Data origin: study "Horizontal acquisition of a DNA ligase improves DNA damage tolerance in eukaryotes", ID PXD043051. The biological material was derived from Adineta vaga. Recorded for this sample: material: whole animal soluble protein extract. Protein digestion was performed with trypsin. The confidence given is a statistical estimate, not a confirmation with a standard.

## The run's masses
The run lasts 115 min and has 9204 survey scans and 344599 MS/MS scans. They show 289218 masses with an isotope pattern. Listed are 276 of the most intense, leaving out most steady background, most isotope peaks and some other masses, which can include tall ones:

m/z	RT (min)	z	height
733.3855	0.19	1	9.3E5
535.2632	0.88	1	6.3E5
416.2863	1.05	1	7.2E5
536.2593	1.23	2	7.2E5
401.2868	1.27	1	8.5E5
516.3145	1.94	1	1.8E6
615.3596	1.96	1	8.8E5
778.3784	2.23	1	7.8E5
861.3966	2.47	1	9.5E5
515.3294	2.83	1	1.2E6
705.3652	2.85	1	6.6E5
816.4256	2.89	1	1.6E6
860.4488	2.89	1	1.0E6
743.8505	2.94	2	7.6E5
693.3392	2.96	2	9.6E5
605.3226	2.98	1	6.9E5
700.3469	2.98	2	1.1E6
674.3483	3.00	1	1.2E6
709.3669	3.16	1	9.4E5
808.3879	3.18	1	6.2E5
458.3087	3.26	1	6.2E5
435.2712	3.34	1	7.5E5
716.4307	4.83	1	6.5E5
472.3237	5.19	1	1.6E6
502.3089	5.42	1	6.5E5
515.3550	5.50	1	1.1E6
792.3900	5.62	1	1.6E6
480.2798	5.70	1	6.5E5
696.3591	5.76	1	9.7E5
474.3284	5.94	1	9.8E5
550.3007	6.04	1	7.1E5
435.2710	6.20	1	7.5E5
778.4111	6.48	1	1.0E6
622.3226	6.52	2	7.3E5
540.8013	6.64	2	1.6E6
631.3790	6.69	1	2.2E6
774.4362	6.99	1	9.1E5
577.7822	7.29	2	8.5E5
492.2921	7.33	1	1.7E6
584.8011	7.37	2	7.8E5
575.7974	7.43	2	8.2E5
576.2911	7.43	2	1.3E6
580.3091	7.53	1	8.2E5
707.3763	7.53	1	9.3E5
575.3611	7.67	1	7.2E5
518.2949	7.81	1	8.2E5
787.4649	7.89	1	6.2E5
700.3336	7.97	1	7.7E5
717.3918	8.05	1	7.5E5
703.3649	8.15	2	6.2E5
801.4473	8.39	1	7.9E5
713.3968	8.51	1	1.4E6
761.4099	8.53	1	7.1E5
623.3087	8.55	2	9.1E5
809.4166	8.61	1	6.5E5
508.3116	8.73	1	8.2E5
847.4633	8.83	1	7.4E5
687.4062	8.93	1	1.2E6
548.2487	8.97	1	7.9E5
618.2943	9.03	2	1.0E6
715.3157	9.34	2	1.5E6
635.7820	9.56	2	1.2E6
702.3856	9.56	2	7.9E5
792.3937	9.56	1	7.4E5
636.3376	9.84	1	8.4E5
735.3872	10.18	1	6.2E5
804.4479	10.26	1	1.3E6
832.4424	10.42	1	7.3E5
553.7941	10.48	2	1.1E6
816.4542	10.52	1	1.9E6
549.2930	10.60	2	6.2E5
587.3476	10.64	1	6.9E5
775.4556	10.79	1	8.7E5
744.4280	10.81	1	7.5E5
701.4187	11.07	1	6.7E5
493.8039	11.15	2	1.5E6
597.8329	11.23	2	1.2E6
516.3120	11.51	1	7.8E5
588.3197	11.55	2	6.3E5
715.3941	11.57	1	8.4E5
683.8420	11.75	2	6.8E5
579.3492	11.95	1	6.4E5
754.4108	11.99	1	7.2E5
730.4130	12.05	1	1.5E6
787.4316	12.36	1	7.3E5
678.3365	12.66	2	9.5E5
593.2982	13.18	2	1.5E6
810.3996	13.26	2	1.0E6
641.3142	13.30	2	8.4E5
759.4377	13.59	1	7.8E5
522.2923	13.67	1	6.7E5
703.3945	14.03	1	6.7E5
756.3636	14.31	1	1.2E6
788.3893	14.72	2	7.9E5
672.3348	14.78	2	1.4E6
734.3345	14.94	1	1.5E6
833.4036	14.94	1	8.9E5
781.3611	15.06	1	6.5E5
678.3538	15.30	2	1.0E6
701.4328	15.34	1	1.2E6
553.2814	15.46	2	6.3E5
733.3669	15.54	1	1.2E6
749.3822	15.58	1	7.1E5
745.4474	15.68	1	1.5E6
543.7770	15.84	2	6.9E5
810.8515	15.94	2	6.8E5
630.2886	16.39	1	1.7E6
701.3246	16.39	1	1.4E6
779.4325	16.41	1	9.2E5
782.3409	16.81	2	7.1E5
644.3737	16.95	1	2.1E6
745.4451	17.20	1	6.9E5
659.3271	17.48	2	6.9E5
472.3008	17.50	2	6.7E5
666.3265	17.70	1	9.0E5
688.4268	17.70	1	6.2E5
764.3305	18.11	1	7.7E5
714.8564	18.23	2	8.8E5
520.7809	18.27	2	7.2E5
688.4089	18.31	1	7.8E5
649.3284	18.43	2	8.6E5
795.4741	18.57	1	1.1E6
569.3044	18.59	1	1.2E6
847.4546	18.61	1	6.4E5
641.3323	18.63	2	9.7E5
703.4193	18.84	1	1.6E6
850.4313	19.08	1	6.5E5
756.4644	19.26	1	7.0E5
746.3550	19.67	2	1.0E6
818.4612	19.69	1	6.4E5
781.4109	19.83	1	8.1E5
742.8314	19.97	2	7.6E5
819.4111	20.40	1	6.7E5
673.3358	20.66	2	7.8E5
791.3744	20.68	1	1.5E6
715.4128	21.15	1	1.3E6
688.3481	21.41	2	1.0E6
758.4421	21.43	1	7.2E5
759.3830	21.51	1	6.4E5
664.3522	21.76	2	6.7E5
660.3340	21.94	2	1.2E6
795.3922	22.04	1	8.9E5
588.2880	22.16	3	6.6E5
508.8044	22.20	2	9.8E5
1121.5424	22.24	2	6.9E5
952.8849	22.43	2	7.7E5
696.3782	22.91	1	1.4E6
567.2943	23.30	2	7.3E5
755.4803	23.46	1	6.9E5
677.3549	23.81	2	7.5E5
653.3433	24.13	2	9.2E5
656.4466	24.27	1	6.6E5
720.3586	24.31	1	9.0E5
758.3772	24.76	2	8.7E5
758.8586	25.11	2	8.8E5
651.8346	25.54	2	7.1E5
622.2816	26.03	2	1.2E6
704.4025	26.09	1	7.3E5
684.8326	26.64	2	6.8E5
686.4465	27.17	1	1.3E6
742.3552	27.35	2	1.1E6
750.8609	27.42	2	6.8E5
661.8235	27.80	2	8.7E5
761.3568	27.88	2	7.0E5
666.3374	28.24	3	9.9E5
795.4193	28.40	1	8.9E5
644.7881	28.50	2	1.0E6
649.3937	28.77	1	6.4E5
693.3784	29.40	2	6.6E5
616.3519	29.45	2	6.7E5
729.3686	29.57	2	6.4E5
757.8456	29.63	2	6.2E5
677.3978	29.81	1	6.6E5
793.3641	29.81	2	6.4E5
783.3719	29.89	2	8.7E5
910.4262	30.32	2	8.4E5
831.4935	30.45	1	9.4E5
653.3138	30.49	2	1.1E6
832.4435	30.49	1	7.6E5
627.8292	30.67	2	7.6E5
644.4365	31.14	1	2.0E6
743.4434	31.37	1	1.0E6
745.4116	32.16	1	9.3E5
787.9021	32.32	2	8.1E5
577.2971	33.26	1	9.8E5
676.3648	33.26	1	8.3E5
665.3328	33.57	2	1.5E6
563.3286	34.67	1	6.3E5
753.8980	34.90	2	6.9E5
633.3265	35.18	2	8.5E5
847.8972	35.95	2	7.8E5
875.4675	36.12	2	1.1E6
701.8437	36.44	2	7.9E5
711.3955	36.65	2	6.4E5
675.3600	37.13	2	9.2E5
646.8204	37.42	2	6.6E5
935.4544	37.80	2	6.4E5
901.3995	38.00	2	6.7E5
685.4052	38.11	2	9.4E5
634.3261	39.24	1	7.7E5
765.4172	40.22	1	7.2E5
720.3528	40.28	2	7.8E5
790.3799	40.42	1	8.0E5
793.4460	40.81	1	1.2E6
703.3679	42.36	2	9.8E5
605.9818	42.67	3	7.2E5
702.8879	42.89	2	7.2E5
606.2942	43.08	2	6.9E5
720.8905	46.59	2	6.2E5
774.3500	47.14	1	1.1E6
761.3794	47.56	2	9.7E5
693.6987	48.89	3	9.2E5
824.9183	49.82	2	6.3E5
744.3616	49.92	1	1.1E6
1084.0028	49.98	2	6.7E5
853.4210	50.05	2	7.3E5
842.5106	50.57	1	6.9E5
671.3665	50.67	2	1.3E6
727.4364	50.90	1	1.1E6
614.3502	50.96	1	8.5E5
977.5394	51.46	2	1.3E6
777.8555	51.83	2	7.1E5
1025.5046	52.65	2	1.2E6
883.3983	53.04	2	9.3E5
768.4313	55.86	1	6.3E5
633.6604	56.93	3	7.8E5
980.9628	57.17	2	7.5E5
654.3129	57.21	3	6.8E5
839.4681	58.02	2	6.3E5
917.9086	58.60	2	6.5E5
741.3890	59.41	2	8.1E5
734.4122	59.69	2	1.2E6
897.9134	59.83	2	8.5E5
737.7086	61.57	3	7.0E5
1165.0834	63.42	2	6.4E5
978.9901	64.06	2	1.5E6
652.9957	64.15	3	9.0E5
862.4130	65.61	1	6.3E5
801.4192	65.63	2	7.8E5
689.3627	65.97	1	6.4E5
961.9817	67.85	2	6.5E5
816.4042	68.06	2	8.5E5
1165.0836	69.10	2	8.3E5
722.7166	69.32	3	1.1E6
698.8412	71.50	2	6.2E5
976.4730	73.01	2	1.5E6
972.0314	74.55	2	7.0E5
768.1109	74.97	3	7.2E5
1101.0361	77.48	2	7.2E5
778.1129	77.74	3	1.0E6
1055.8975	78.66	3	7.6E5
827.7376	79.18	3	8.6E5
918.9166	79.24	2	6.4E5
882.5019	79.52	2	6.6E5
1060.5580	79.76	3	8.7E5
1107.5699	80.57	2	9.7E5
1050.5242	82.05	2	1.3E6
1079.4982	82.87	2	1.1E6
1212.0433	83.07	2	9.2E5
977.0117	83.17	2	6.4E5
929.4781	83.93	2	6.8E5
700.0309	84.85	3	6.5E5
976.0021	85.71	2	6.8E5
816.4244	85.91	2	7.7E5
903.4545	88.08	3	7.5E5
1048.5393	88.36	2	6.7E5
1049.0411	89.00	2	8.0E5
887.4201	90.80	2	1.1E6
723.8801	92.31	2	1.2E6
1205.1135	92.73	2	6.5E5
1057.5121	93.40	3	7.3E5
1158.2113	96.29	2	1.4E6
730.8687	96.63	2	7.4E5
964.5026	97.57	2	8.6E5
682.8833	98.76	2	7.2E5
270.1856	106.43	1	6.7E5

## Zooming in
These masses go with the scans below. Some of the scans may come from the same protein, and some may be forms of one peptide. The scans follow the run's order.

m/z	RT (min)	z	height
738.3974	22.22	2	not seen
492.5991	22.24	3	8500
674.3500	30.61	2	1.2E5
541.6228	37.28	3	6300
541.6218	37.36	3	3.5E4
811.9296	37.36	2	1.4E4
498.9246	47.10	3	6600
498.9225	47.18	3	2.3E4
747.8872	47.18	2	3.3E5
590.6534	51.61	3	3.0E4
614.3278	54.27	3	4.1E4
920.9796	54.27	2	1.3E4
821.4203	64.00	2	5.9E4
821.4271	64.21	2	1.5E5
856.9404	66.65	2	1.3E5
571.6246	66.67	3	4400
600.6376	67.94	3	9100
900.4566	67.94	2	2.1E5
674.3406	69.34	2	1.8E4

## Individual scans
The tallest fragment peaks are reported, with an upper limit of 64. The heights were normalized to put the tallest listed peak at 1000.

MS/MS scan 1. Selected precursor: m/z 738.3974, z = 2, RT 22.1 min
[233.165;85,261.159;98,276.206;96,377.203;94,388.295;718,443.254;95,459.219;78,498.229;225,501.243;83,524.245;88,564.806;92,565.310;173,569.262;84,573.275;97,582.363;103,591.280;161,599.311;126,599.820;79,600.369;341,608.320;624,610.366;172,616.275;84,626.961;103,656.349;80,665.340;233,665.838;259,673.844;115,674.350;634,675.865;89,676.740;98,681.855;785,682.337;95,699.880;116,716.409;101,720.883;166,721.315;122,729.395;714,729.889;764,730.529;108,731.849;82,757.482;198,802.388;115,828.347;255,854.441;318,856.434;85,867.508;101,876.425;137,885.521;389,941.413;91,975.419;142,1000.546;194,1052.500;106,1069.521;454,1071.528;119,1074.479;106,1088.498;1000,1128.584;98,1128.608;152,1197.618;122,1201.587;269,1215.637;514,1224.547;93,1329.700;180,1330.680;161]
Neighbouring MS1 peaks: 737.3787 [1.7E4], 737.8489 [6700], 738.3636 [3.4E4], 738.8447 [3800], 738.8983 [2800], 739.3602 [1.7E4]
Putative IDs:
  LFSQDERPDIKK, 99%
Labelled peaks:
1088.498: b9
681.855: y11^2
729.889: parent-NH3^2
388.295: y3
729.395: parent-H2O^2
608.320: y10^2
1215.637: y10
885.521: y7
600.369: y5
1201.587: b10
665.838: b11^2 M+1
665.340: b11^2
498.229: internal-DERP
1000.546: y8
1329.700: b11
591.280: b5
1128.608: y9
876.425: b7
599.311: y10-H2O^2
1197.618: y10-H2O
582.363: y5-H2O
867.508: y7-H2O
261.159: b2
573.275: b5-H2O
443.254: y7^2
564.806: y9^2
233.165: a2
656.349: b11-H2O^2
459.219: b4-NH3

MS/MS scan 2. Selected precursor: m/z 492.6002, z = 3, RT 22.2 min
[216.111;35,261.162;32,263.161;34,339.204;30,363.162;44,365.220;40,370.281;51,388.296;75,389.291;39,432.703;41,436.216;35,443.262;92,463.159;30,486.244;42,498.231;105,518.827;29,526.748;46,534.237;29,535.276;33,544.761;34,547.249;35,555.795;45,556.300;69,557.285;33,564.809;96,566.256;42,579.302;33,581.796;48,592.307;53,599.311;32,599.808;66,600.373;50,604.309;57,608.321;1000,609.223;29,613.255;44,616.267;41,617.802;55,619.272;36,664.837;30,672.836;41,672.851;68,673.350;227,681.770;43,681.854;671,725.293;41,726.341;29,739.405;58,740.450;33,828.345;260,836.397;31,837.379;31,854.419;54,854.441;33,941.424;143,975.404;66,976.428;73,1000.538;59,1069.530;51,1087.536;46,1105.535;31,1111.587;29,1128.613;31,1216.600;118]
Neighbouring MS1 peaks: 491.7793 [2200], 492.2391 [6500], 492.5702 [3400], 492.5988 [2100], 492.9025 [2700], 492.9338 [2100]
The same neutral mass as scan 1, at another charge and at about the same time. The peaks in common include that scan's y3, y5, y7^2, y8, y9, y9^2, y10^2 and y11^2.
Putative IDs:
  LFSQDERPDIKK, 99%
Labelled peaks:
608.321: y10^2
681.854: y11^2
673.350: y11-NH3^2
498.231: internal-DERP
564.809: y9^2
443.262: y7^2
388.296: y3
556.300: y9-NH3^2
672.851: y11-H2O^2
599.808: y10-NH3^2
1000.538: y8
370.281: y3-H2O
600.373: y5
555.795: y9-H2O^2
544.761: b9^2
599.311: y10-H2O^2
261.162: b2
1128.613: y9
1111.587: y9-NH3

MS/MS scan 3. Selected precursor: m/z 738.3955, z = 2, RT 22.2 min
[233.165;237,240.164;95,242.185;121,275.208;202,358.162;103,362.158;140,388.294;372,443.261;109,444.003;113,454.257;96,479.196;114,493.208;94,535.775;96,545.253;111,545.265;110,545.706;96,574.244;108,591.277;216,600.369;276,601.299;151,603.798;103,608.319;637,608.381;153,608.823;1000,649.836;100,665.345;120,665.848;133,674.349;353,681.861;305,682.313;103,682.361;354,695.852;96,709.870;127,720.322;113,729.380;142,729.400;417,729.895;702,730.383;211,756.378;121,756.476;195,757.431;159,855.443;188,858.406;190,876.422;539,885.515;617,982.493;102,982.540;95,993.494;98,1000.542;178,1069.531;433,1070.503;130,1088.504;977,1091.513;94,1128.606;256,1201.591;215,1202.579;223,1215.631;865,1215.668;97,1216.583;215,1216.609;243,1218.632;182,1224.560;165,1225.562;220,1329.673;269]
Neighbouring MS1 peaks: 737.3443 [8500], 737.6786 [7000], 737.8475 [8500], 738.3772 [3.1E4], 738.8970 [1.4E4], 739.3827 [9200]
The same neutral mass as scan 2, at another charge and at about the same time. Shared peaks include that scan's y3, y5, y7^2, y8, y9, y10^2 and y11^2.
Putative IDs:
  LFSQDERPDIKK, 99%
Labelled peaks:
1088.504: b9
1215.631: y10
729.895: parent-NH3^2
608.319: y10^2
885.515: y7
876.422: b7
729.400: parent-H2O^2
388.294: y3
682.361: y11^2 M+1
681.861: y11^2
600.369: y5
1329.673: b11
1128.606: y9
233.165: a2
591.277: b5
1201.591: b10
275.208: y2
756.476: y6
858.406: b7-H2O
1000.542: y8
601.299: b10^2
665.848: b11^2 M+1
1070.503: b9-H2O
242.185: internal-IK
665.345: b11^2
720.322: b6
443.261: y7^2
574.244: b5-NH3
982.540: y8-H2O

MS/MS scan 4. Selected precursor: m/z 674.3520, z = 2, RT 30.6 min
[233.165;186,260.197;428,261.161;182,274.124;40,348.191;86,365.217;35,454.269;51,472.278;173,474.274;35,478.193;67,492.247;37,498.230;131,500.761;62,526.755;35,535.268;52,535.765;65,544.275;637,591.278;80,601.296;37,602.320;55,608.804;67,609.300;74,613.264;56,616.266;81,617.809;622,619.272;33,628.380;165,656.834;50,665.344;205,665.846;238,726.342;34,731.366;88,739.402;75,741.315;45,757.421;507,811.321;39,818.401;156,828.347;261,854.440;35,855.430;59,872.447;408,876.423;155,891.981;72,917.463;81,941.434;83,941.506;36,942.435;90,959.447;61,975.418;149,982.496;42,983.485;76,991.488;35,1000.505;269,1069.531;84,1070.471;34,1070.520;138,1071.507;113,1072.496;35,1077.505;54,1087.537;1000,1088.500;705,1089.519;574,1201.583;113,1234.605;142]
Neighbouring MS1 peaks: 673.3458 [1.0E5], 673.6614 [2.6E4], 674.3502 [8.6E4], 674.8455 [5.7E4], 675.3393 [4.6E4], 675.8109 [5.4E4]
Compared with scan 3, the neutral mass is about 128.09 Da lighter. Shared peaks include scan 3's b5, b7, b9, b10 and b10^2. Shifted by that mass: scan 3's y5 to 472.278 (y4 here), y6 to 628.380 (y5 here), y7 to 757.421 (y6 here), y8 to 872.447 (y7 here), y9 to 1000.505 (y8 here).
Putative IDs:
  LFSQDERPDIK, 99%
Labelled peaks:
1087.537: y9
1088.500: b9
544.275: y9^2
617.809: y10^2
757.421: y6
260.197: y2
872.447: y7
1000.505: y8
665.846: parent-H2O^2 M+1
665.344: parent-H2O^2
233.165: a2
261.161: b2
472.278: y4
628.380: y5
876.423: b7
1234.605: y10
1070.520: y9-NH3
498.230: internal-DERP
1201.583: b10
348.191: b3
1069.531: y9-H2O
591.278: b5
983.485: y8-NH3
739.402: y6-H2O
609.300: y10-NH3^2
478.193: internal-FSQD
608.804: y10-H2O^2
535.765: y9-NH3^2
500.761: y8^2
855.430: y7-NH3
535.268: y9-H2O^2
454.269: y4-H2O
982.496: y8-H2O
492.247: y8-NH3^2
601.296: b10^2
854.440: y7-H2O

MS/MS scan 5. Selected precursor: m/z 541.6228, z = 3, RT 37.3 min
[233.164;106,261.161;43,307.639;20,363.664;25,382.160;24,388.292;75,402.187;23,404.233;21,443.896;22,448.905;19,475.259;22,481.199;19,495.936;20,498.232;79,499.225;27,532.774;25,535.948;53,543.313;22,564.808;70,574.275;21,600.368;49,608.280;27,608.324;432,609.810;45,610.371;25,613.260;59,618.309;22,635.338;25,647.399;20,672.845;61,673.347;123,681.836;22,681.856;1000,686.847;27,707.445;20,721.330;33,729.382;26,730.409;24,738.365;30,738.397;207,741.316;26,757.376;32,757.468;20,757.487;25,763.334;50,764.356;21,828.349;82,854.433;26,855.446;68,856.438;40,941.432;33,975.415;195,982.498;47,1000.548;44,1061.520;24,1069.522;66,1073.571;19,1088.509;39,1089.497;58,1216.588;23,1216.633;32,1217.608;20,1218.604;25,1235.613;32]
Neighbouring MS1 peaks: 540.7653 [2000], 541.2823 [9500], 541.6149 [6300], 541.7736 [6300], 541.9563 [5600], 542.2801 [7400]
Against scan 1, this peptide measures about 147.07 Da heavier. Shared peaks include that scan's y3, y5, y8, y9^2, y10^2 and y11^2.
Putative IDs:
  FLFSQDERPDIKK, 99%
Labelled peaks:
681.856: y11^2
608.324: y10^2
738.397: y12^2
673.347: y11-NH3^2
233.164: a2
498.232: internal-DERP
388.292: y3
564.808: y9^2
672.845: y11-H2O^2
535.948: parent-NH3^3
600.368: y5
1000.548: y8
261.161: b2
721.330: b6-NH3
729.382: y12-H2O^2

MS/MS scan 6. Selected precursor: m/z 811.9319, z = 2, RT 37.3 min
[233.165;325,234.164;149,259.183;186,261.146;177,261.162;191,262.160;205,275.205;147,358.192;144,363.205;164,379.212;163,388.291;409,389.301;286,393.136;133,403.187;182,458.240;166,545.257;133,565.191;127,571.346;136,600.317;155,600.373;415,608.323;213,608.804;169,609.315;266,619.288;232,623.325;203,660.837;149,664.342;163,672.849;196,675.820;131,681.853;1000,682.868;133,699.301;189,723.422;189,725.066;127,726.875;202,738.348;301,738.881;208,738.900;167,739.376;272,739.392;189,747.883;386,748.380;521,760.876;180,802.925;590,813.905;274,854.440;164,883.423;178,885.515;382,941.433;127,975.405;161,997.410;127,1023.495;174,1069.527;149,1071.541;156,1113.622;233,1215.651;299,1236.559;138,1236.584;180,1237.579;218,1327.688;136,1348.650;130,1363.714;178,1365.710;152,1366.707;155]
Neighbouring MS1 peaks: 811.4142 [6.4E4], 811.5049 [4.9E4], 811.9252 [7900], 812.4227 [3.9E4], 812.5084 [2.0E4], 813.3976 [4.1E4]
The same neutral mass as scan 5, in a different charge state and at about the same time. Recurring here: that scan's b2, y3, y5, y10^2 and y11^2.
Putative IDs:
  FLFSQDERPDIKK, 99%
Labelled peaks:
681.853: y11^2
802.925: parent-H2O^2
600.373: y5
388.291: y3
885.515: y7
233.165: a2
738.348: b6
1215.651: y10
739.376: b12^2 M+1
608.323: y10^2
738.881: b12^2
623.325: b5
672.849: y11-H2O^2
261.162: b2
1023.495: b8
275.205: y2
1348.650: b11

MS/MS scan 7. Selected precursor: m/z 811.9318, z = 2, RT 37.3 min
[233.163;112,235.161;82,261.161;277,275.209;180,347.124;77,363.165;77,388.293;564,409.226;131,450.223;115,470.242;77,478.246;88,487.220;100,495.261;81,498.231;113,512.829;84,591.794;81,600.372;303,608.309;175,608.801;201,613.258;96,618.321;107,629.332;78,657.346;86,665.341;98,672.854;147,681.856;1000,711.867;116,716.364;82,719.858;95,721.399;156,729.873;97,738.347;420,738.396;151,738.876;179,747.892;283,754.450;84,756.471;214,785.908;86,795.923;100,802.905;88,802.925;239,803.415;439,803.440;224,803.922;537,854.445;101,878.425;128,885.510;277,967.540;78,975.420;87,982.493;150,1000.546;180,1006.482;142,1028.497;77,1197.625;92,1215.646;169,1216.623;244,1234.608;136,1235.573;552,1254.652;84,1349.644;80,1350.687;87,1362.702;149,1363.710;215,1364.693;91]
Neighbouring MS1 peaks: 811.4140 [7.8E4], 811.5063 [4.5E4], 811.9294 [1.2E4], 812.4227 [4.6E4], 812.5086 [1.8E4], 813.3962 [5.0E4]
Same precursor as scan 6 and at about the same time. Recurring here: that scan's b6, b12^2, y2, y3, y5, y7, y10 and y11^2.
Putative IDs:
  FLFSQDERPDIKK, 99%
Labelled peaks:
681.856: y11^2
388.293: y3
1235.573: b10
803.922: parent-NH3^2 M+1
803.415: parent-NH3^2
738.347: b6
600.372: y5
261.161: b2
885.510: y7
802.925: parent-H2O^2
1363.710: y11 M+1
756.471: y6
275.209: y2
1000.546: y8
738.876: b12^2
1215.646: y10
738.396: y12^2
1362.702: y11
672.854: y11-H2O^2
498.231: internal-DERP
233.163: a2
729.873: b12-H2O^2
1197.625: y10-H2O
495.261: b4
363.165: internal-FSQ

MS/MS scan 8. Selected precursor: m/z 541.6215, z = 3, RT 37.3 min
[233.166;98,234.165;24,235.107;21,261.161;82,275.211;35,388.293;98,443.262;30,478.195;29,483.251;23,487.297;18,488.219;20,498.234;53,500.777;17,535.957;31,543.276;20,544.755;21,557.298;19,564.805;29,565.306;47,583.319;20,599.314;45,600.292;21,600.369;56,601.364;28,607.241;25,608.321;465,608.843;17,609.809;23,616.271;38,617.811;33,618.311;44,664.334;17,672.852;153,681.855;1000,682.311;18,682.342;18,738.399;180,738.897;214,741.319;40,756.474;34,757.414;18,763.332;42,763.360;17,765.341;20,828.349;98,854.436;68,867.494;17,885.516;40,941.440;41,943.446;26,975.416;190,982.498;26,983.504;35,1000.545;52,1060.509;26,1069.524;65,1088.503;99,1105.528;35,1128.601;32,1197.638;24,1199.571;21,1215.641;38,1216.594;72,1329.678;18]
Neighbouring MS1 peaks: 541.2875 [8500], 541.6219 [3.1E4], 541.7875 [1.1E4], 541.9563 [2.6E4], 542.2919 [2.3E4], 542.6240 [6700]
Same precursor as scan 5 and at about the same time. Shared peaks include scan 5's b2, y3, y5, y8, y9^2, y10^2, y11^2 and y12^2.
Putative IDs:
  FLFSQDERPDIKK, 99%
Labelled peaks:
681.855: y11^2
608.321: y10^2
738.897: y12^2 M+1
738.399: y12^2
672.852: y11-H2O^2
388.293: y3
233.166: a2
261.161: b2
600.369: y5
498.234: internal-DERP
1000.545: y8
599.314: y10-H2O^2
885.516: y7
1215.641: y10
275.211: y2
756.474: y6
1128.601: y9
443.262: y7^2
478.195: internal-FSQD
564.805: y9^2
235.107: internal-FS
500.777: y8^2

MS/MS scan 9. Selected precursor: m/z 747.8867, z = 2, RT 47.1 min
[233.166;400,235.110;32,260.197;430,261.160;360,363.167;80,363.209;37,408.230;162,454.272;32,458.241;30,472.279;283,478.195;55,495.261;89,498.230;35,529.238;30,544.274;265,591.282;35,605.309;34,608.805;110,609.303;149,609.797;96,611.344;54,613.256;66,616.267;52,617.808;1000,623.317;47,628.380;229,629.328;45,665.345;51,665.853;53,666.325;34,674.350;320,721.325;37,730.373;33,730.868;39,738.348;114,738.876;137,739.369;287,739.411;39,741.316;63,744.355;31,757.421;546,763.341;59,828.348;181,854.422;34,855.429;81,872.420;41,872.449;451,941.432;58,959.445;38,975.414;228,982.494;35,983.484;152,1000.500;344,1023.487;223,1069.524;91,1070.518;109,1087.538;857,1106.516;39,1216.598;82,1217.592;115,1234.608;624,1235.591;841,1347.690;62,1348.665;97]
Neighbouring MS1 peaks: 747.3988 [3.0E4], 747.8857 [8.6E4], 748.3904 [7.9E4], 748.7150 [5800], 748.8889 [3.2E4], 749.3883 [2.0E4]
Relative to scan 8, the neutral mass is about 128.08 Da lighter. Shared peaks include that scan's b2. Moved by the same mass: scan 8's y5 to 472.279 (y4 here), y6 to 628.380 (y5 here), y7 to 757.421 (y6 here), y8 to 872.449 (y7 here), y9 to 1000.500 (y8 here).
Putative IDs:
  FLFSQDERPDIK, 99%
Labelled peaks:
617.808: y10^2
1087.538: y9
1234.608: y10
757.421: y6
872.449: y7
260.197: y2
233.166: a2
261.160: b2
1000.500: y8
674.350: y11^2
739.369: parent-NH3^2
472.279: y4
544.274: y9^2
628.380: y5
1023.487: b8
408.230: b3
983.484: y8-NH3
609.303: y10-H2O^2 M+1
738.876: parent-H2O^2
1217.592: y10-NH3
738.348: b6
608.805: y10-H2O^2
1070.518: y9-NH3
1348.665: b11
1069.524: y9-H2O
495.261: b4
1216.598: y10-H2O
855.429: y7-NH3
363.167: internal-FSQ
1347.690: y11
478.195: internal-FSQD
665.345: y11-H2O^2
623.317: b5
739.411: y6-H2O
721.325: b6-NH3
498.230: internal-DERP
982.494: y8-H2O
605.309: b5-H2O
235.110: internal-FS
454.272: y4-H2O
529.238: internal-QDER

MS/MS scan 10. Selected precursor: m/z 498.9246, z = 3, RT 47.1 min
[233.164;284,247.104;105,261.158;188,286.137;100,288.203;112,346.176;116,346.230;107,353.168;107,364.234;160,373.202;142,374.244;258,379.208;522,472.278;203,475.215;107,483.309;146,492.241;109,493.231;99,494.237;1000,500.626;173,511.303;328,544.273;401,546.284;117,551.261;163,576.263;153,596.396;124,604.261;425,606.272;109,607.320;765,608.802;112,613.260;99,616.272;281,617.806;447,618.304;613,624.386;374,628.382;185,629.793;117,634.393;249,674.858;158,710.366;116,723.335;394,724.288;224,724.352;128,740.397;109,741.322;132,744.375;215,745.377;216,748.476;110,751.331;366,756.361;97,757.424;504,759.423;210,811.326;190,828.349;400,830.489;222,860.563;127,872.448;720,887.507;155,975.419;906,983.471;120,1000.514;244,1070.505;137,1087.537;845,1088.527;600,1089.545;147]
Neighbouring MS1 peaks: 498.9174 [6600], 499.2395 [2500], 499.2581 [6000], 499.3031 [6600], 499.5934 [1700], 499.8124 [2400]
The same neutral mass as scan 9, at another charge and at about the same time. Recurring here: that scan's y4, y5, y6, y7, y8, y9, y9^2 and y10^2.
Putative IDs:
  FLFSQDERPDIK, 99%
Labelled peaks:
1087.537: y9
872.448: y7
618.304: y10^2 M+1
379.208: y6^2
757.424: y6
617.806: y10^2
544.273: y9^2
233.164: a2
1000.514: y8
472.278: y4
261.158: b2
628.382: y5
1070.505: y9-NH3
983.471: y8-NH3
608.802: y10-H2O^2
492.241: y8-NH3^2
740.397: y6-NH3

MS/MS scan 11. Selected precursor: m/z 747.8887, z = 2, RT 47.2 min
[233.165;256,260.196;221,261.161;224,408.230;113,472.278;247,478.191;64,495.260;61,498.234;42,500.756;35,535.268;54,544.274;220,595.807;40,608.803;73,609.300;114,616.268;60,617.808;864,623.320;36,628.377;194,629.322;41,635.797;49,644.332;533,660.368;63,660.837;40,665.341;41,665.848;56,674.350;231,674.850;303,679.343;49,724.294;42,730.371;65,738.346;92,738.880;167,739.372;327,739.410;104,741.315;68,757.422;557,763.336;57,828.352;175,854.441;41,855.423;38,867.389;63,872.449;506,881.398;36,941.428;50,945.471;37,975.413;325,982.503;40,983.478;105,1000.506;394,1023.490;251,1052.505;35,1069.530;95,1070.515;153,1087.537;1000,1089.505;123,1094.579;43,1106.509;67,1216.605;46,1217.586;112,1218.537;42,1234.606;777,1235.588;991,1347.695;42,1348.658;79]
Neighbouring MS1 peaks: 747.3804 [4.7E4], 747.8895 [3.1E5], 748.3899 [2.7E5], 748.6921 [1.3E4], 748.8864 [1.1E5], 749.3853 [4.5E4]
The same precursor as scan 9 and at about the same time. Shared peaks include that scan's y7, y8, y9, y9^2, y10, y10^2, y11 and y11^2.
Putative IDs:
  FLFSQDERPDIK, 99%
Labelled peaks:
1087.537: y9
617.808: y10^2
1234.606: y10
757.422: y6
872.449: y7
1000.506: y8
739.372: parent-NH3^2
674.850: y11^2 M+1
233.165: a2
1023.490: b8
472.278: y4
674.350: y11^2
261.161: b2
260.196: y2
544.274: y9^2
628.377: y5
738.880: parent-H2O^2
1070.515: y9-NH3
609.300: y10-NH3^2
408.230: b3
1217.586: y10-NH3
983.478: y8-NH3
739.410: y6-H2O
1069.530: y9-H2O
738.346: b6
1348.658: b11
608.803: y10-H2O^2
478.191: internal-FSQD
867.389: b7
495.260: b4
665.848: y11-H2O^2 M+1
535.268: y9-H2O^2
1216.605: y10-H2O
498.234: internal-DERP
1347.695: y11
1218.537: b10-NH3
665.341: y11-H2O^2
854.441: y7-H2O
982.503: y8-H2O
855.423: y7-NH3
623.320: b5
500.756: y8^2

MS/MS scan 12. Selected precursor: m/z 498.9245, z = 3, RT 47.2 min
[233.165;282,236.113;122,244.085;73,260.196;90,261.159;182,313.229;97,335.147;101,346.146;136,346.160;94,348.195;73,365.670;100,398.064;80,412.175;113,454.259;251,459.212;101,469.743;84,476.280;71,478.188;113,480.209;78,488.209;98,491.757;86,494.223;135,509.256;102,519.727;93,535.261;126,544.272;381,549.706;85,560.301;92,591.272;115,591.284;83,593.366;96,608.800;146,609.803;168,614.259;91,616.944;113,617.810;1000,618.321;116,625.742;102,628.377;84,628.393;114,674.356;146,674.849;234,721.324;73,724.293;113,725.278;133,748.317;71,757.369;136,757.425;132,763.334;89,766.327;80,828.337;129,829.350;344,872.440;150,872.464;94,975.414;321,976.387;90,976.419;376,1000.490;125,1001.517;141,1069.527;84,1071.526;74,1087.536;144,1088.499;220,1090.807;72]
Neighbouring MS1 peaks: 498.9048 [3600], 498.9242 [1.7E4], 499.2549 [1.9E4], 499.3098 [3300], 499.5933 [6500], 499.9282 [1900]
Same precursor as scan 10 and at about the same time. Recurring here: scan 10's b2, y5, y6, y7, y9, y9^2 and y10^2.
Putative IDs:
  FLFSQDERPDIK, 99%
Labelled peaks:
617.810: y10^2
544.272: y9^2
233.165: a2
454.259: y4-H2O
261.159: b2
872.440: y7
608.800: y10-H2O^2
674.356: y11^2
1087.536: y9
757.425: y6
535.261: y9-H2O^2
1000.490: y8
260.196: y2
491.757: y8-H2O^2
628.377: y5
1069.527: y9-H2O
721.324: b6-NH3

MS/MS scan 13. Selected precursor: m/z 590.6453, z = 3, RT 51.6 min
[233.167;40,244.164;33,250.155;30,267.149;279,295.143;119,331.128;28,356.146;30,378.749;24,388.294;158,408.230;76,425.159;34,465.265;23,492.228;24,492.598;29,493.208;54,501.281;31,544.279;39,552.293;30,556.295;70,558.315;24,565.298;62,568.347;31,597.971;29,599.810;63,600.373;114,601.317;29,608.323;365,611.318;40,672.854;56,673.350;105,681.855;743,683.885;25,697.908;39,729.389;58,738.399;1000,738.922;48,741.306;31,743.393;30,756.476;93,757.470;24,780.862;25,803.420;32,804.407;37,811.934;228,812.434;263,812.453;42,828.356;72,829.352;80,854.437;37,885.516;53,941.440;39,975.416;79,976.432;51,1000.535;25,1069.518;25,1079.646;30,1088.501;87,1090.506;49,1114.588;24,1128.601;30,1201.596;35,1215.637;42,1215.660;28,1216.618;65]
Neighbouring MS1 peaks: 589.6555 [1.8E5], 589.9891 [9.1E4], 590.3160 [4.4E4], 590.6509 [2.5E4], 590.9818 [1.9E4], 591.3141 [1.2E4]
Relative to scan 6, the neutral mass is about 147.06 Da heavier. Shared peaks include that scan's y3, y5, y7, y10, y10^2 and y11^2. Shifted by that mass: scan 6's b2 to 408.230 (b3 here).
Putative IDs:
  FFLFSQDERPDIKK, 99%
Labelled peaks:
738.399: y12^2
681.855: y11^2
608.323: y10^2
267.149: a2
812.434: y13^2 M+1
811.934: y13^2
388.294: y3
295.143: b2
600.373: y5
673.350: y11-NH3^2
756.476: y6
408.230: b3
556.295: y9-NH3^2
599.810: y10-NH3^2
729.389: y12-H2O^2
672.854: y11-H2O^2
885.516: y7
1215.637: y10
1128.601: y9
492.598: y12^3
331.128: internal-SQD

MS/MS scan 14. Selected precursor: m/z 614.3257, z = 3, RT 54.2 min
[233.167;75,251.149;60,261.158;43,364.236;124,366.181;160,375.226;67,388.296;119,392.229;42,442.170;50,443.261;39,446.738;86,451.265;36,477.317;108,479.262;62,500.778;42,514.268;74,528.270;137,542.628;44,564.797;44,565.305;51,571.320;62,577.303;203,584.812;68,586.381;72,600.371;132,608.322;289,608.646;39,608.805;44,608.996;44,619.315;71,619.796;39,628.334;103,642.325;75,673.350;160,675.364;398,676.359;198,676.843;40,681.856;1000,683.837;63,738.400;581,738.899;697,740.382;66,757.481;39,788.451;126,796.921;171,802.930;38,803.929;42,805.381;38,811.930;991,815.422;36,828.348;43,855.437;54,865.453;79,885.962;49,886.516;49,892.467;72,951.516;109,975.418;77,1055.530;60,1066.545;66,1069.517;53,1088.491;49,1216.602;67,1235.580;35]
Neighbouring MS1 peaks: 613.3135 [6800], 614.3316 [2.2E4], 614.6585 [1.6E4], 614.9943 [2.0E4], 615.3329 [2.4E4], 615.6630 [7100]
Relative to scan 13, this peptide measures about 71.04 Da heavier. Recurring here: that scan's y3, y5, y10^2, y11^2, y12^2 and y13^2. Shifted by that mass: scan 13's b2 to 366.181 (b3 here), b3 to 479.262 (b4 here).
Putative IDs:
  AFFLFSQDERPDIKK, 99%
Labelled peaks:
681.856: y11^2
811.930: y13^2
738.899: y12^2 M+1
738.400: y12^2
608.322: y10^2
366.181: b3
673.350: y11-NH3^2
600.371: y5
388.296: y3
233.167: internal-FL-CO
479.262: b4
564.797: y9^2
261.158: internal-FL
500.778: y8^2
443.261: y7^2
608.646: parent-NH3^3
802.930: y13-H2O^2

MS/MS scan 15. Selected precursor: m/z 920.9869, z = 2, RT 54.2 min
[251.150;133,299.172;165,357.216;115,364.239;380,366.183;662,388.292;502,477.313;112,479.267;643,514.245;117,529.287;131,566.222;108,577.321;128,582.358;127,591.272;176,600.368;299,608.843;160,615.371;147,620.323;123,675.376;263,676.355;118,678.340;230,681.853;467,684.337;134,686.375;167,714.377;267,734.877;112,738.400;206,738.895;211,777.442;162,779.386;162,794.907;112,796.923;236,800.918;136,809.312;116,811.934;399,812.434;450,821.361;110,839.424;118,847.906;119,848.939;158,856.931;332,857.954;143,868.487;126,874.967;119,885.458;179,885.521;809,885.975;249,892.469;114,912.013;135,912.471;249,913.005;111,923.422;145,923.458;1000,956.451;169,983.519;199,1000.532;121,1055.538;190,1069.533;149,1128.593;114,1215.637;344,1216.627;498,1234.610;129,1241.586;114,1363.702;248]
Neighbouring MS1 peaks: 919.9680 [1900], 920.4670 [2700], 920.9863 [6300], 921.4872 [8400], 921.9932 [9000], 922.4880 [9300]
The same neutral mass as scan 14, in a different charge state and at about the same time. Shared peaks include that scan's b3, b4, y3, y5, y11^2, y12^2 and y13^2.
Putative IDs:
  AFFLFSQDERPDIKK, 99%
Labelled peaks:
885.521: y7
366.183: b3
479.267: b4
388.292: y3
681.853: y11^2
812.434: y13^2 M+1
811.934: y13^2
1215.637: y10
600.368: y5
912.471: parent-NH3^2
738.400: y12^2
983.519: y8-NH3
885.458: y14^2
956.451: b8
582.358: y5-H2O
868.487: y7-NH3
1000.532: y8
839.424: b14-NH3^2
357.216: internal-DIK
1128.593: y9
1241.586: b10

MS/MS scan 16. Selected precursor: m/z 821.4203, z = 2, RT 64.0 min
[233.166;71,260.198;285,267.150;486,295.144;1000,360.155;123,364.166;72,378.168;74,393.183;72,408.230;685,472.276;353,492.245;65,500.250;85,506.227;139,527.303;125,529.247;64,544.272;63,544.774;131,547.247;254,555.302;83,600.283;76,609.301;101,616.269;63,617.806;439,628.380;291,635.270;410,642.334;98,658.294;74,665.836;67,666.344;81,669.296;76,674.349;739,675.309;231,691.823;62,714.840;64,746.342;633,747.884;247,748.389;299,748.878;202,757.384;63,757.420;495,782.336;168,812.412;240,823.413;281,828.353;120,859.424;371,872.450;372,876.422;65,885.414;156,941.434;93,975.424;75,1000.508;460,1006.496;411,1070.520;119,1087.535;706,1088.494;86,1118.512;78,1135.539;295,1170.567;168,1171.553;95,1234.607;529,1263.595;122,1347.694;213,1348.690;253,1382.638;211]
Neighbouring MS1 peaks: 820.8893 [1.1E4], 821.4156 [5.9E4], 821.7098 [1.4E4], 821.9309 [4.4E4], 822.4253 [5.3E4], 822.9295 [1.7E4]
Relative to scan 13, the neutral mass is about 128.09 Da lighter. Recurring here: that scan's b2 and b3. Shifted by that mass: that scan's y3 to 260.198 (y2 here), y5 to 472.276 (y4 here), y6 to 628.380 (y5 here), y7 to 757.420 (y6 here), y9 to 1000.508 (y8 here).
Putative IDs:
  FFLFSQDERPDIK, 99%
Labelled peaks:
295.144: b2
674.349: y11^2
1087.535: y9
408.230: b3
1234.607: y10
757.420: y6
267.150: a2
1000.508: y8
617.806: y10^2
872.450: y7
472.276: y4
748.389: y12^2 M+1
628.380: y5
260.198: y2
1348.690: y11 M+1
747.884: y12^2
812.412: parent-H2O^2
1347.694: y11
1382.638: b11
1170.567: b9
885.414: b7
527.303: a4
1070.520: y9-NH3
609.301: y10-NH3^2
642.334: b5
555.302: b4
666.344: y11-NH3^2 M+1
665.836: y11-NH3^2
492.245: y8-NH3^2
544.272: y9^2
691.823: b11^2

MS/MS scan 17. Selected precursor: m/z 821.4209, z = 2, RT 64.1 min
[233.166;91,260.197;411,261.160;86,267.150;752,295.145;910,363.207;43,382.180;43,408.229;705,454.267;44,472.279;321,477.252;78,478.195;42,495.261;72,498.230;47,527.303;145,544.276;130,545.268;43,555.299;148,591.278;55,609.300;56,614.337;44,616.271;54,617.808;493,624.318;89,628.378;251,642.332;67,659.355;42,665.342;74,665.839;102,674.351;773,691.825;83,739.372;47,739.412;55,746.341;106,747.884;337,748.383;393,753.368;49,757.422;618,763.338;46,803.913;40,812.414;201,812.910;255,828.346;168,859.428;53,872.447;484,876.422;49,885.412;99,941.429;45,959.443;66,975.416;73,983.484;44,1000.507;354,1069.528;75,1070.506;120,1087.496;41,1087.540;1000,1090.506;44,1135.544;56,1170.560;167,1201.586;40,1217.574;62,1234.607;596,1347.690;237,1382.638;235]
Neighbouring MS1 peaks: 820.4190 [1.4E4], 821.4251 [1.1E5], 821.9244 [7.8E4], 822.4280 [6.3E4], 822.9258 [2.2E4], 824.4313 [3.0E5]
Same precursor as scan 16 and at about the same time. The peaks in common include scan 16's y8, y9, y9^2, y10, y10^2, y11, y11^2 and y12^2.
Putative IDs:
  FFLFSQDERPDIK, 99%
Labelled peaks:
1087.540: y9
295.145: b2
674.351: y11^2
267.150: a2
408.229: b3
757.422: y6
1234.607: y10
617.808: y10^2
872.447: y7
260.197: y2
748.383: y12^2 M+1
1000.507: y8
747.884: y12^2
472.279: y4
812.910: parent-NH3^2
628.378: y5
1347.690: y11
1382.638: b11
812.414: parent-H2O^2
1170.560: b9
555.299: b4
527.303: a4
544.276: y9^2
1070.506: y9-NH3
665.839: y11-NH3^2
885.412: b7
233.166: internal-FL-CO
624.318: b5-H2O
261.160: internal-FL
691.825: b11^2
1069.528: y9-H2O
665.342: y11-H2O^2
495.261: internal-FLFS
642.332: b5
1217.574: y10-NH3
609.300: y10-NH3^2
739.412: y6-H2O
753.368: b6-NH3
498.230: internal-DERP
983.484: y8-NH3
454.267: y4-H2O
614.337: a5
478.195: internal-FSQD

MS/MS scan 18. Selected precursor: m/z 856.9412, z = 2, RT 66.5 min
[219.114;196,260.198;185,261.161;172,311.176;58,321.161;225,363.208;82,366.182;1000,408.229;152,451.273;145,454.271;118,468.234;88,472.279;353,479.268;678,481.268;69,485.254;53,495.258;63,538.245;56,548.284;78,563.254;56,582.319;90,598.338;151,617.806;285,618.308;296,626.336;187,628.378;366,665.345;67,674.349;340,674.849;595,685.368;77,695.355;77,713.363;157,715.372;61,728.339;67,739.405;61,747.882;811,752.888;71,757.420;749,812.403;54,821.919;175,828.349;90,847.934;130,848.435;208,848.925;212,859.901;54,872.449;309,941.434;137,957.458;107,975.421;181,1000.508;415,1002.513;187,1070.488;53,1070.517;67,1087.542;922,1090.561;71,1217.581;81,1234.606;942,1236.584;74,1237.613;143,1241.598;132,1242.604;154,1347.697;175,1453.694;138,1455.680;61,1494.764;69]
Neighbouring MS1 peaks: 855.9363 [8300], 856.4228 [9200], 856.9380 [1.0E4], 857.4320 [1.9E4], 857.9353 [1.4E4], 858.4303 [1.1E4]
Relative to scan 17, the neutral mass is about 71.04 Da heavier. Recurring here: that scan's y7, y8, y9, y10, y10^2, y11, y11^2 and y12^2. Moved by the same mass: scan 17's b2 to 366.182 (b3 here), b3 to 479.268 (b4 here), b4 to 626.336 (b5 here), b5 to 713.363 (b6 here), b9 to 1241.598 (b10 here).
Putative IDs:
  AFFLFSQDERPDIK, 99%
Labelled peaks:
366.182: b3
1234.606: y10
1087.542: y9
747.882: y12^2
757.420: y6
479.268: b4
1000.508: y8
628.378: y5
472.279: y4
674.349: y11^2
872.449: y7
618.308: y10^2 M+1
617.806: y10^2
848.435: parent-NH3^2
219.114: b2
626.336: b5
260.198: y2
1347.697: y11
261.161: internal-FL
713.363: b6
1242.604: b10 M+1
408.229: internal-FFL
598.338: a5
451.273: a4
1453.694: b12
1241.598: b10
847.934: parent-H2O^2
454.271: y4-H2O
1217.581: y10-NH3
695.355: b6-H2O
685.368: a6
1494.764: y12
665.345: y11-H2O^2
1070.517: y9-NH3
495.258: internal-FLFS
739.405: y6-H2O
812.403: y13-H2O^2

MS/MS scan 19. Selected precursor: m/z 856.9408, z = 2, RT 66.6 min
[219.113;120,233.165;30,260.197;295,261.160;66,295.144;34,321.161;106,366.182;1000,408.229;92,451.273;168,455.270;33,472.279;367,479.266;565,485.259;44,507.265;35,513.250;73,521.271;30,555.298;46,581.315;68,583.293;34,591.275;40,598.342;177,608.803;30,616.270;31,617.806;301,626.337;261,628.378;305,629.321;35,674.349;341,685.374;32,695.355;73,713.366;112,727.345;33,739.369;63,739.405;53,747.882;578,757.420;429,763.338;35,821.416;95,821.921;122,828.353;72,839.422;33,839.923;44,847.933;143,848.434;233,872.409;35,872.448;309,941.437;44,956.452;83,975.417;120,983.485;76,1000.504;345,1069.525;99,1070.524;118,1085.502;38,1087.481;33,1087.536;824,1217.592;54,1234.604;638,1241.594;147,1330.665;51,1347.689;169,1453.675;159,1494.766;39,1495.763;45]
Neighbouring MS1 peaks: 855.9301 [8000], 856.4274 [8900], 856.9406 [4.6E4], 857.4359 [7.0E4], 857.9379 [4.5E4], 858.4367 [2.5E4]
The same precursor as scan 18 and at about the same time. Recurring here: that scan's y8, y9, y10, y10^2, y11, y11^2, y12 and y12^2.
Putative IDs:
  AFFLFSQDERPDIK, 99%
Labelled peaks:
366.182: b3
1087.536: y9
1234.604: y10
747.882: y12^2
479.266: b4
757.420: y6
472.279: y4
1000.504: y8
674.349: y11^2
872.448: y7
628.378: y5
617.806: y10^2
260.197: y2
626.337: b5
848.434: parent-H2O^2 M+1
598.342: a5
1347.689: y11
451.273: a4
1453.675: b12
1241.594: b10
847.933: parent-H2O^2
821.921: y13^2 M+1
219.113: b2
1070.524: y9-H2O M+1
713.366: b6
1069.525: y9-H2O
821.416: y13^2
408.229: internal-FFL
956.452: b8
983.485: y8-NH3
695.355: b6-H2O
261.160: internal-FL
739.369: y12-NH3^2
739.405: y6-H2O
1330.665: y11-NH3
555.298: internal-FFLF
1495.763: y12 M+1
1494.766: y12
1085.502: b9
295.144: internal-FF
727.345: b12^2
685.374: a6
233.165: internal-FL-CO
608.803: y10-H2O^2

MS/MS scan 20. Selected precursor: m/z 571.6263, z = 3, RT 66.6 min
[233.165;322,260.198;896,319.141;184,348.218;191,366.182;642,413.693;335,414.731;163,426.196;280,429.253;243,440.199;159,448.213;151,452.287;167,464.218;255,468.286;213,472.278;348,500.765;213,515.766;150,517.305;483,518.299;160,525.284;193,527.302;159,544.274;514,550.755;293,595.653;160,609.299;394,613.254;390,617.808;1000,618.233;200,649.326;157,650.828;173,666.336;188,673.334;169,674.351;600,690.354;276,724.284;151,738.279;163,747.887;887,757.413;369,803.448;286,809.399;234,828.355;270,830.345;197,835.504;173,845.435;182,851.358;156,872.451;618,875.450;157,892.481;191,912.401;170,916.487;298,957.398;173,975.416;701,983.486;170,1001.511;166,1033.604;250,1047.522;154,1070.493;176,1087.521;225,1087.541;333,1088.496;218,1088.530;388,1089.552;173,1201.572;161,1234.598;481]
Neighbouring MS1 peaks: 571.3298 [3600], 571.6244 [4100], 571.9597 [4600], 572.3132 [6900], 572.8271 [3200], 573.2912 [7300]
Same neutral mass as scan 19, at another charge and at about the same time. The peaks in common include that scan's b3, y2, y4, y7, y9, y10^2, y11^2 and y12^2.
Putative IDs:
  AFFLFSQDERPDIK, 99%
Labelled peaks:
617.808: y10^2
260.198: y2
747.887: y12^2
366.182: b3
872.451: y7
674.351: y11^2
544.274: y9^2
609.299: y10-NH3^2
472.278: y4
1087.541: y9
983.486: y8-NH3

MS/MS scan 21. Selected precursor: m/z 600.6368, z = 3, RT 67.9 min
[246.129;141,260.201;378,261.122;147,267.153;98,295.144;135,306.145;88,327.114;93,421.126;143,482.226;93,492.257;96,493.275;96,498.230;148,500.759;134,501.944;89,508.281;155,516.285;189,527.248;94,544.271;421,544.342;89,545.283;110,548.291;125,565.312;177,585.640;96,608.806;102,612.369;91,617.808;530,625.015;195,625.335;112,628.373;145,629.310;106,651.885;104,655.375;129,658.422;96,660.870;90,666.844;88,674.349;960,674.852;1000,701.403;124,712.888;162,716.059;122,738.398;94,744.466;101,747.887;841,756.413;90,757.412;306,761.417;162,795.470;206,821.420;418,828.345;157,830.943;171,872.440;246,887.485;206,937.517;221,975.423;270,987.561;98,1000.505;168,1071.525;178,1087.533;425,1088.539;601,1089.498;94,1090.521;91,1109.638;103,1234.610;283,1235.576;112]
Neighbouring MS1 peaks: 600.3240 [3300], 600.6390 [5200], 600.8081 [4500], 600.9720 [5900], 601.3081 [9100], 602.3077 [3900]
Relative to scan 18, the neutral mass is about 87.02 Da heavier. Shared peaks include scan 18's y6, y7, y8, y9, y10, y10^2, y11^2 and y12^2.
Putative IDs:
  SAFFLFSQDERPDIK, 99%
Labelled peaks:
674.852: y11^2 M+1
674.349: y11^2
747.887: y12^2
617.808: y10^2
1087.533: y9
544.271: y9^2
821.420: y13^2
260.201: y2
757.412: y6
1234.610: y10
872.440: y7
1000.505: y8
498.230: internal-DERP
628.373: y5
295.144: internal-FF
500.759: y8^2
548.291: b5-H2O
608.806: y10-H2O^2
306.145: b3

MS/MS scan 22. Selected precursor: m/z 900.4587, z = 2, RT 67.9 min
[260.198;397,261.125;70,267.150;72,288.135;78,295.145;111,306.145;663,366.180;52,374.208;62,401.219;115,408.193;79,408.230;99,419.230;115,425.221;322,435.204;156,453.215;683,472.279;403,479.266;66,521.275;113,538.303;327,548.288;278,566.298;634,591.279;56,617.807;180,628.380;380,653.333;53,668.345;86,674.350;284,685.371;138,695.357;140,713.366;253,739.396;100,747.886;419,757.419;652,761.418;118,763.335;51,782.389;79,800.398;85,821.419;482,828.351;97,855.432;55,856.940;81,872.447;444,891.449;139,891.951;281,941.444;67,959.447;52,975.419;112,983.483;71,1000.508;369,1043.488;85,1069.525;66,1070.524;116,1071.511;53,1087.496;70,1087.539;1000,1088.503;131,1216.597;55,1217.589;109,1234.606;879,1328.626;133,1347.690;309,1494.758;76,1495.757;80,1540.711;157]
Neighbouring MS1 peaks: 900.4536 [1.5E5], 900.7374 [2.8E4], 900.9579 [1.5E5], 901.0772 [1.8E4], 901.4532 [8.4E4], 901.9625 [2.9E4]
The same neutral mass as scan 21, in a different charge state and at about the same time. Recurring here: that scan's y7, y8, y9, y10, y10^2, y11^2, y12^2 and y13^2.
Putative IDs:
  SAFFLFSQDERPDIK, 99%
Labelled peaks:
1087.539: y9
1234.606: y10
453.215: b4
306.145: b3
757.419: y6
566.298: b5
821.419: y13^2
872.447: y7
747.886: y12^2
472.279: y4
260.198: y2
628.380: y5
1000.508: y8
538.303: a5
425.221: a4
1347.690: y11
674.350: y11^2
891.951: parent-H2O^2 M+1
548.288: b5-H2O
713.366: b6
617.807: y10^2
1540.711: b13
435.204: b4-H2O
695.357: b6-H2O
891.449: parent-H2O^2
685.371: a6
1328.626: b11
1070.524: y9-NH3
295.145: internal-FF
1217.589: y10-NH3
408.230: internal-FFL
1043.488: b9
800.398: b7
856.940: y14^2
1495.757: y12 M+1
782.389: b7-H2O
288.135: b3-H2O
1494.758: y12
267.150: internal-FF-CO
983.483: y8-NH3
479.266: internal-AFFL
1069.525: y9-H2O
1216.597: y10-H2O
366.180: internal-AFF

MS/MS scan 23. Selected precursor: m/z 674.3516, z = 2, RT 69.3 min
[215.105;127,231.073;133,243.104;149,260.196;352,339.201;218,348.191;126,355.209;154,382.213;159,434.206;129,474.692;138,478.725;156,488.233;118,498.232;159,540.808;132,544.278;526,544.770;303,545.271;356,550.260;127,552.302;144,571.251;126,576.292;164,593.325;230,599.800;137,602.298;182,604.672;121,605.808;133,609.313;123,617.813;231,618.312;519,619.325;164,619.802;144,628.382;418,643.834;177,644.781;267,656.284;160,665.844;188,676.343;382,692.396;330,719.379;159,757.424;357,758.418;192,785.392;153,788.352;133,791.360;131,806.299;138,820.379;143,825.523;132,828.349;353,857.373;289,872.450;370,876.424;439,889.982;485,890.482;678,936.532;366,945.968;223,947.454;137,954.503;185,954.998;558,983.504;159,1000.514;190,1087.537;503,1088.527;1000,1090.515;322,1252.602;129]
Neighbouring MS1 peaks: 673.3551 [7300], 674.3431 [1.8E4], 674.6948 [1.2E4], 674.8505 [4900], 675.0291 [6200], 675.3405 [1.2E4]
Same precursor as scan 4, but 39 min later. The peaks in common include scan 4's y2, y5, y6, y7, y8, y9, y9^2 and y10^2.
Putative IDs:
  LFSQDERPDIK, 99%
Labelled peaks:
544.278: y9^2
1087.537: y9
876.424: b7
628.382: y5
872.450: y7
757.424: y6
260.196: y2
617.813: y10^2
1000.514: y8
665.844: parent-NH3^2
498.232: internal-DERP
478.725: b8-NH3^2
348.191: b3

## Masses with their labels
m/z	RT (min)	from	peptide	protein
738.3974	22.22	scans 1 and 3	LFSQDERPDIKK	HMG box domain-containing protein (A0A814Q5I0)
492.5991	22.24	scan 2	LFSQDERPDIKK	HMG box domain-containing protein (A0A814Q5I0)
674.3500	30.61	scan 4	LFSQDERPDIK	HMG box domain-containing protein (A0A814Q5I0)
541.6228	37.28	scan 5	FLFSQDERPDIKK	HMG box domain-containing protein (A0A814Q5I0)
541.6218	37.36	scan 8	FLFSQDERPDIKK	HMG box domain-containing protein (A0A814Q5I0)
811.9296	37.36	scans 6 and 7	FLFSQDERPDIKK	HMG box domain-containing protein (A0A814Q5I0)
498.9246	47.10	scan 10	FLFSQDERPDIK	HMG box domain-containing protein (A0A814Q5I0)
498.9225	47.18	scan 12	FLFSQDERPDIK	HMG box domain-containing protein (A0A814Q5I0)
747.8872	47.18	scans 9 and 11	FLFSQDERPDIK	HMG box domain-containing protein (A0A814Q5I0)
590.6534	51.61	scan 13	FFLFSQDERPDIKK	HMG box domain-containing protein (A0A814Q5I0)
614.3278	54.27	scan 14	AFFLFSQDERPDIKK	HMG box domain-containing protein (A0A814Q5I0)
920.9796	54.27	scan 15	AFFLFSQDERPDIKK	HMG box domain-containing protein (A0A814Q5I0)
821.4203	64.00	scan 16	FFLFSQDERPDIK	HMG box domain-containing protein (A0A814Q5I0)
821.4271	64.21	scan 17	FFLFSQDERPDIK	HMG box domain-containing protein (A0A814Q5I0)
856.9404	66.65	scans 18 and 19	AFFLFSQDERPDIK	HMG box domain-containing protein (A0A814Q5I0)
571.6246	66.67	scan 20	AFFLFSQDERPDIK	HMG box domain-containing protein (A0A814Q5I0)
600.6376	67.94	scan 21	SAFFLFSQDERPDIK	HMG box domain-containing protein (A0A814Q5I0)
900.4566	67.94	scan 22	SAFFLFSQDERPDIK	HMG box domain-containing protein (A0A814Q5I0)
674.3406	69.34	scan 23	LFSQDERPDIK	HMG box domain-containing protein (A0A814Q5I0)

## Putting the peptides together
- Scans 1, 2, 3, 4, 5, 6, 7, 8, 9, 10, 11, 12, 13, 14, 15, 16, 17, 18, 19, 20, 21, 22 and 23: 9 peptides of HMG box domain-containing protein (IZO911_LOCUS23792, A0A814Q5I0, Adineta steineri). These scans cover residues 24-39 of its 148 residues.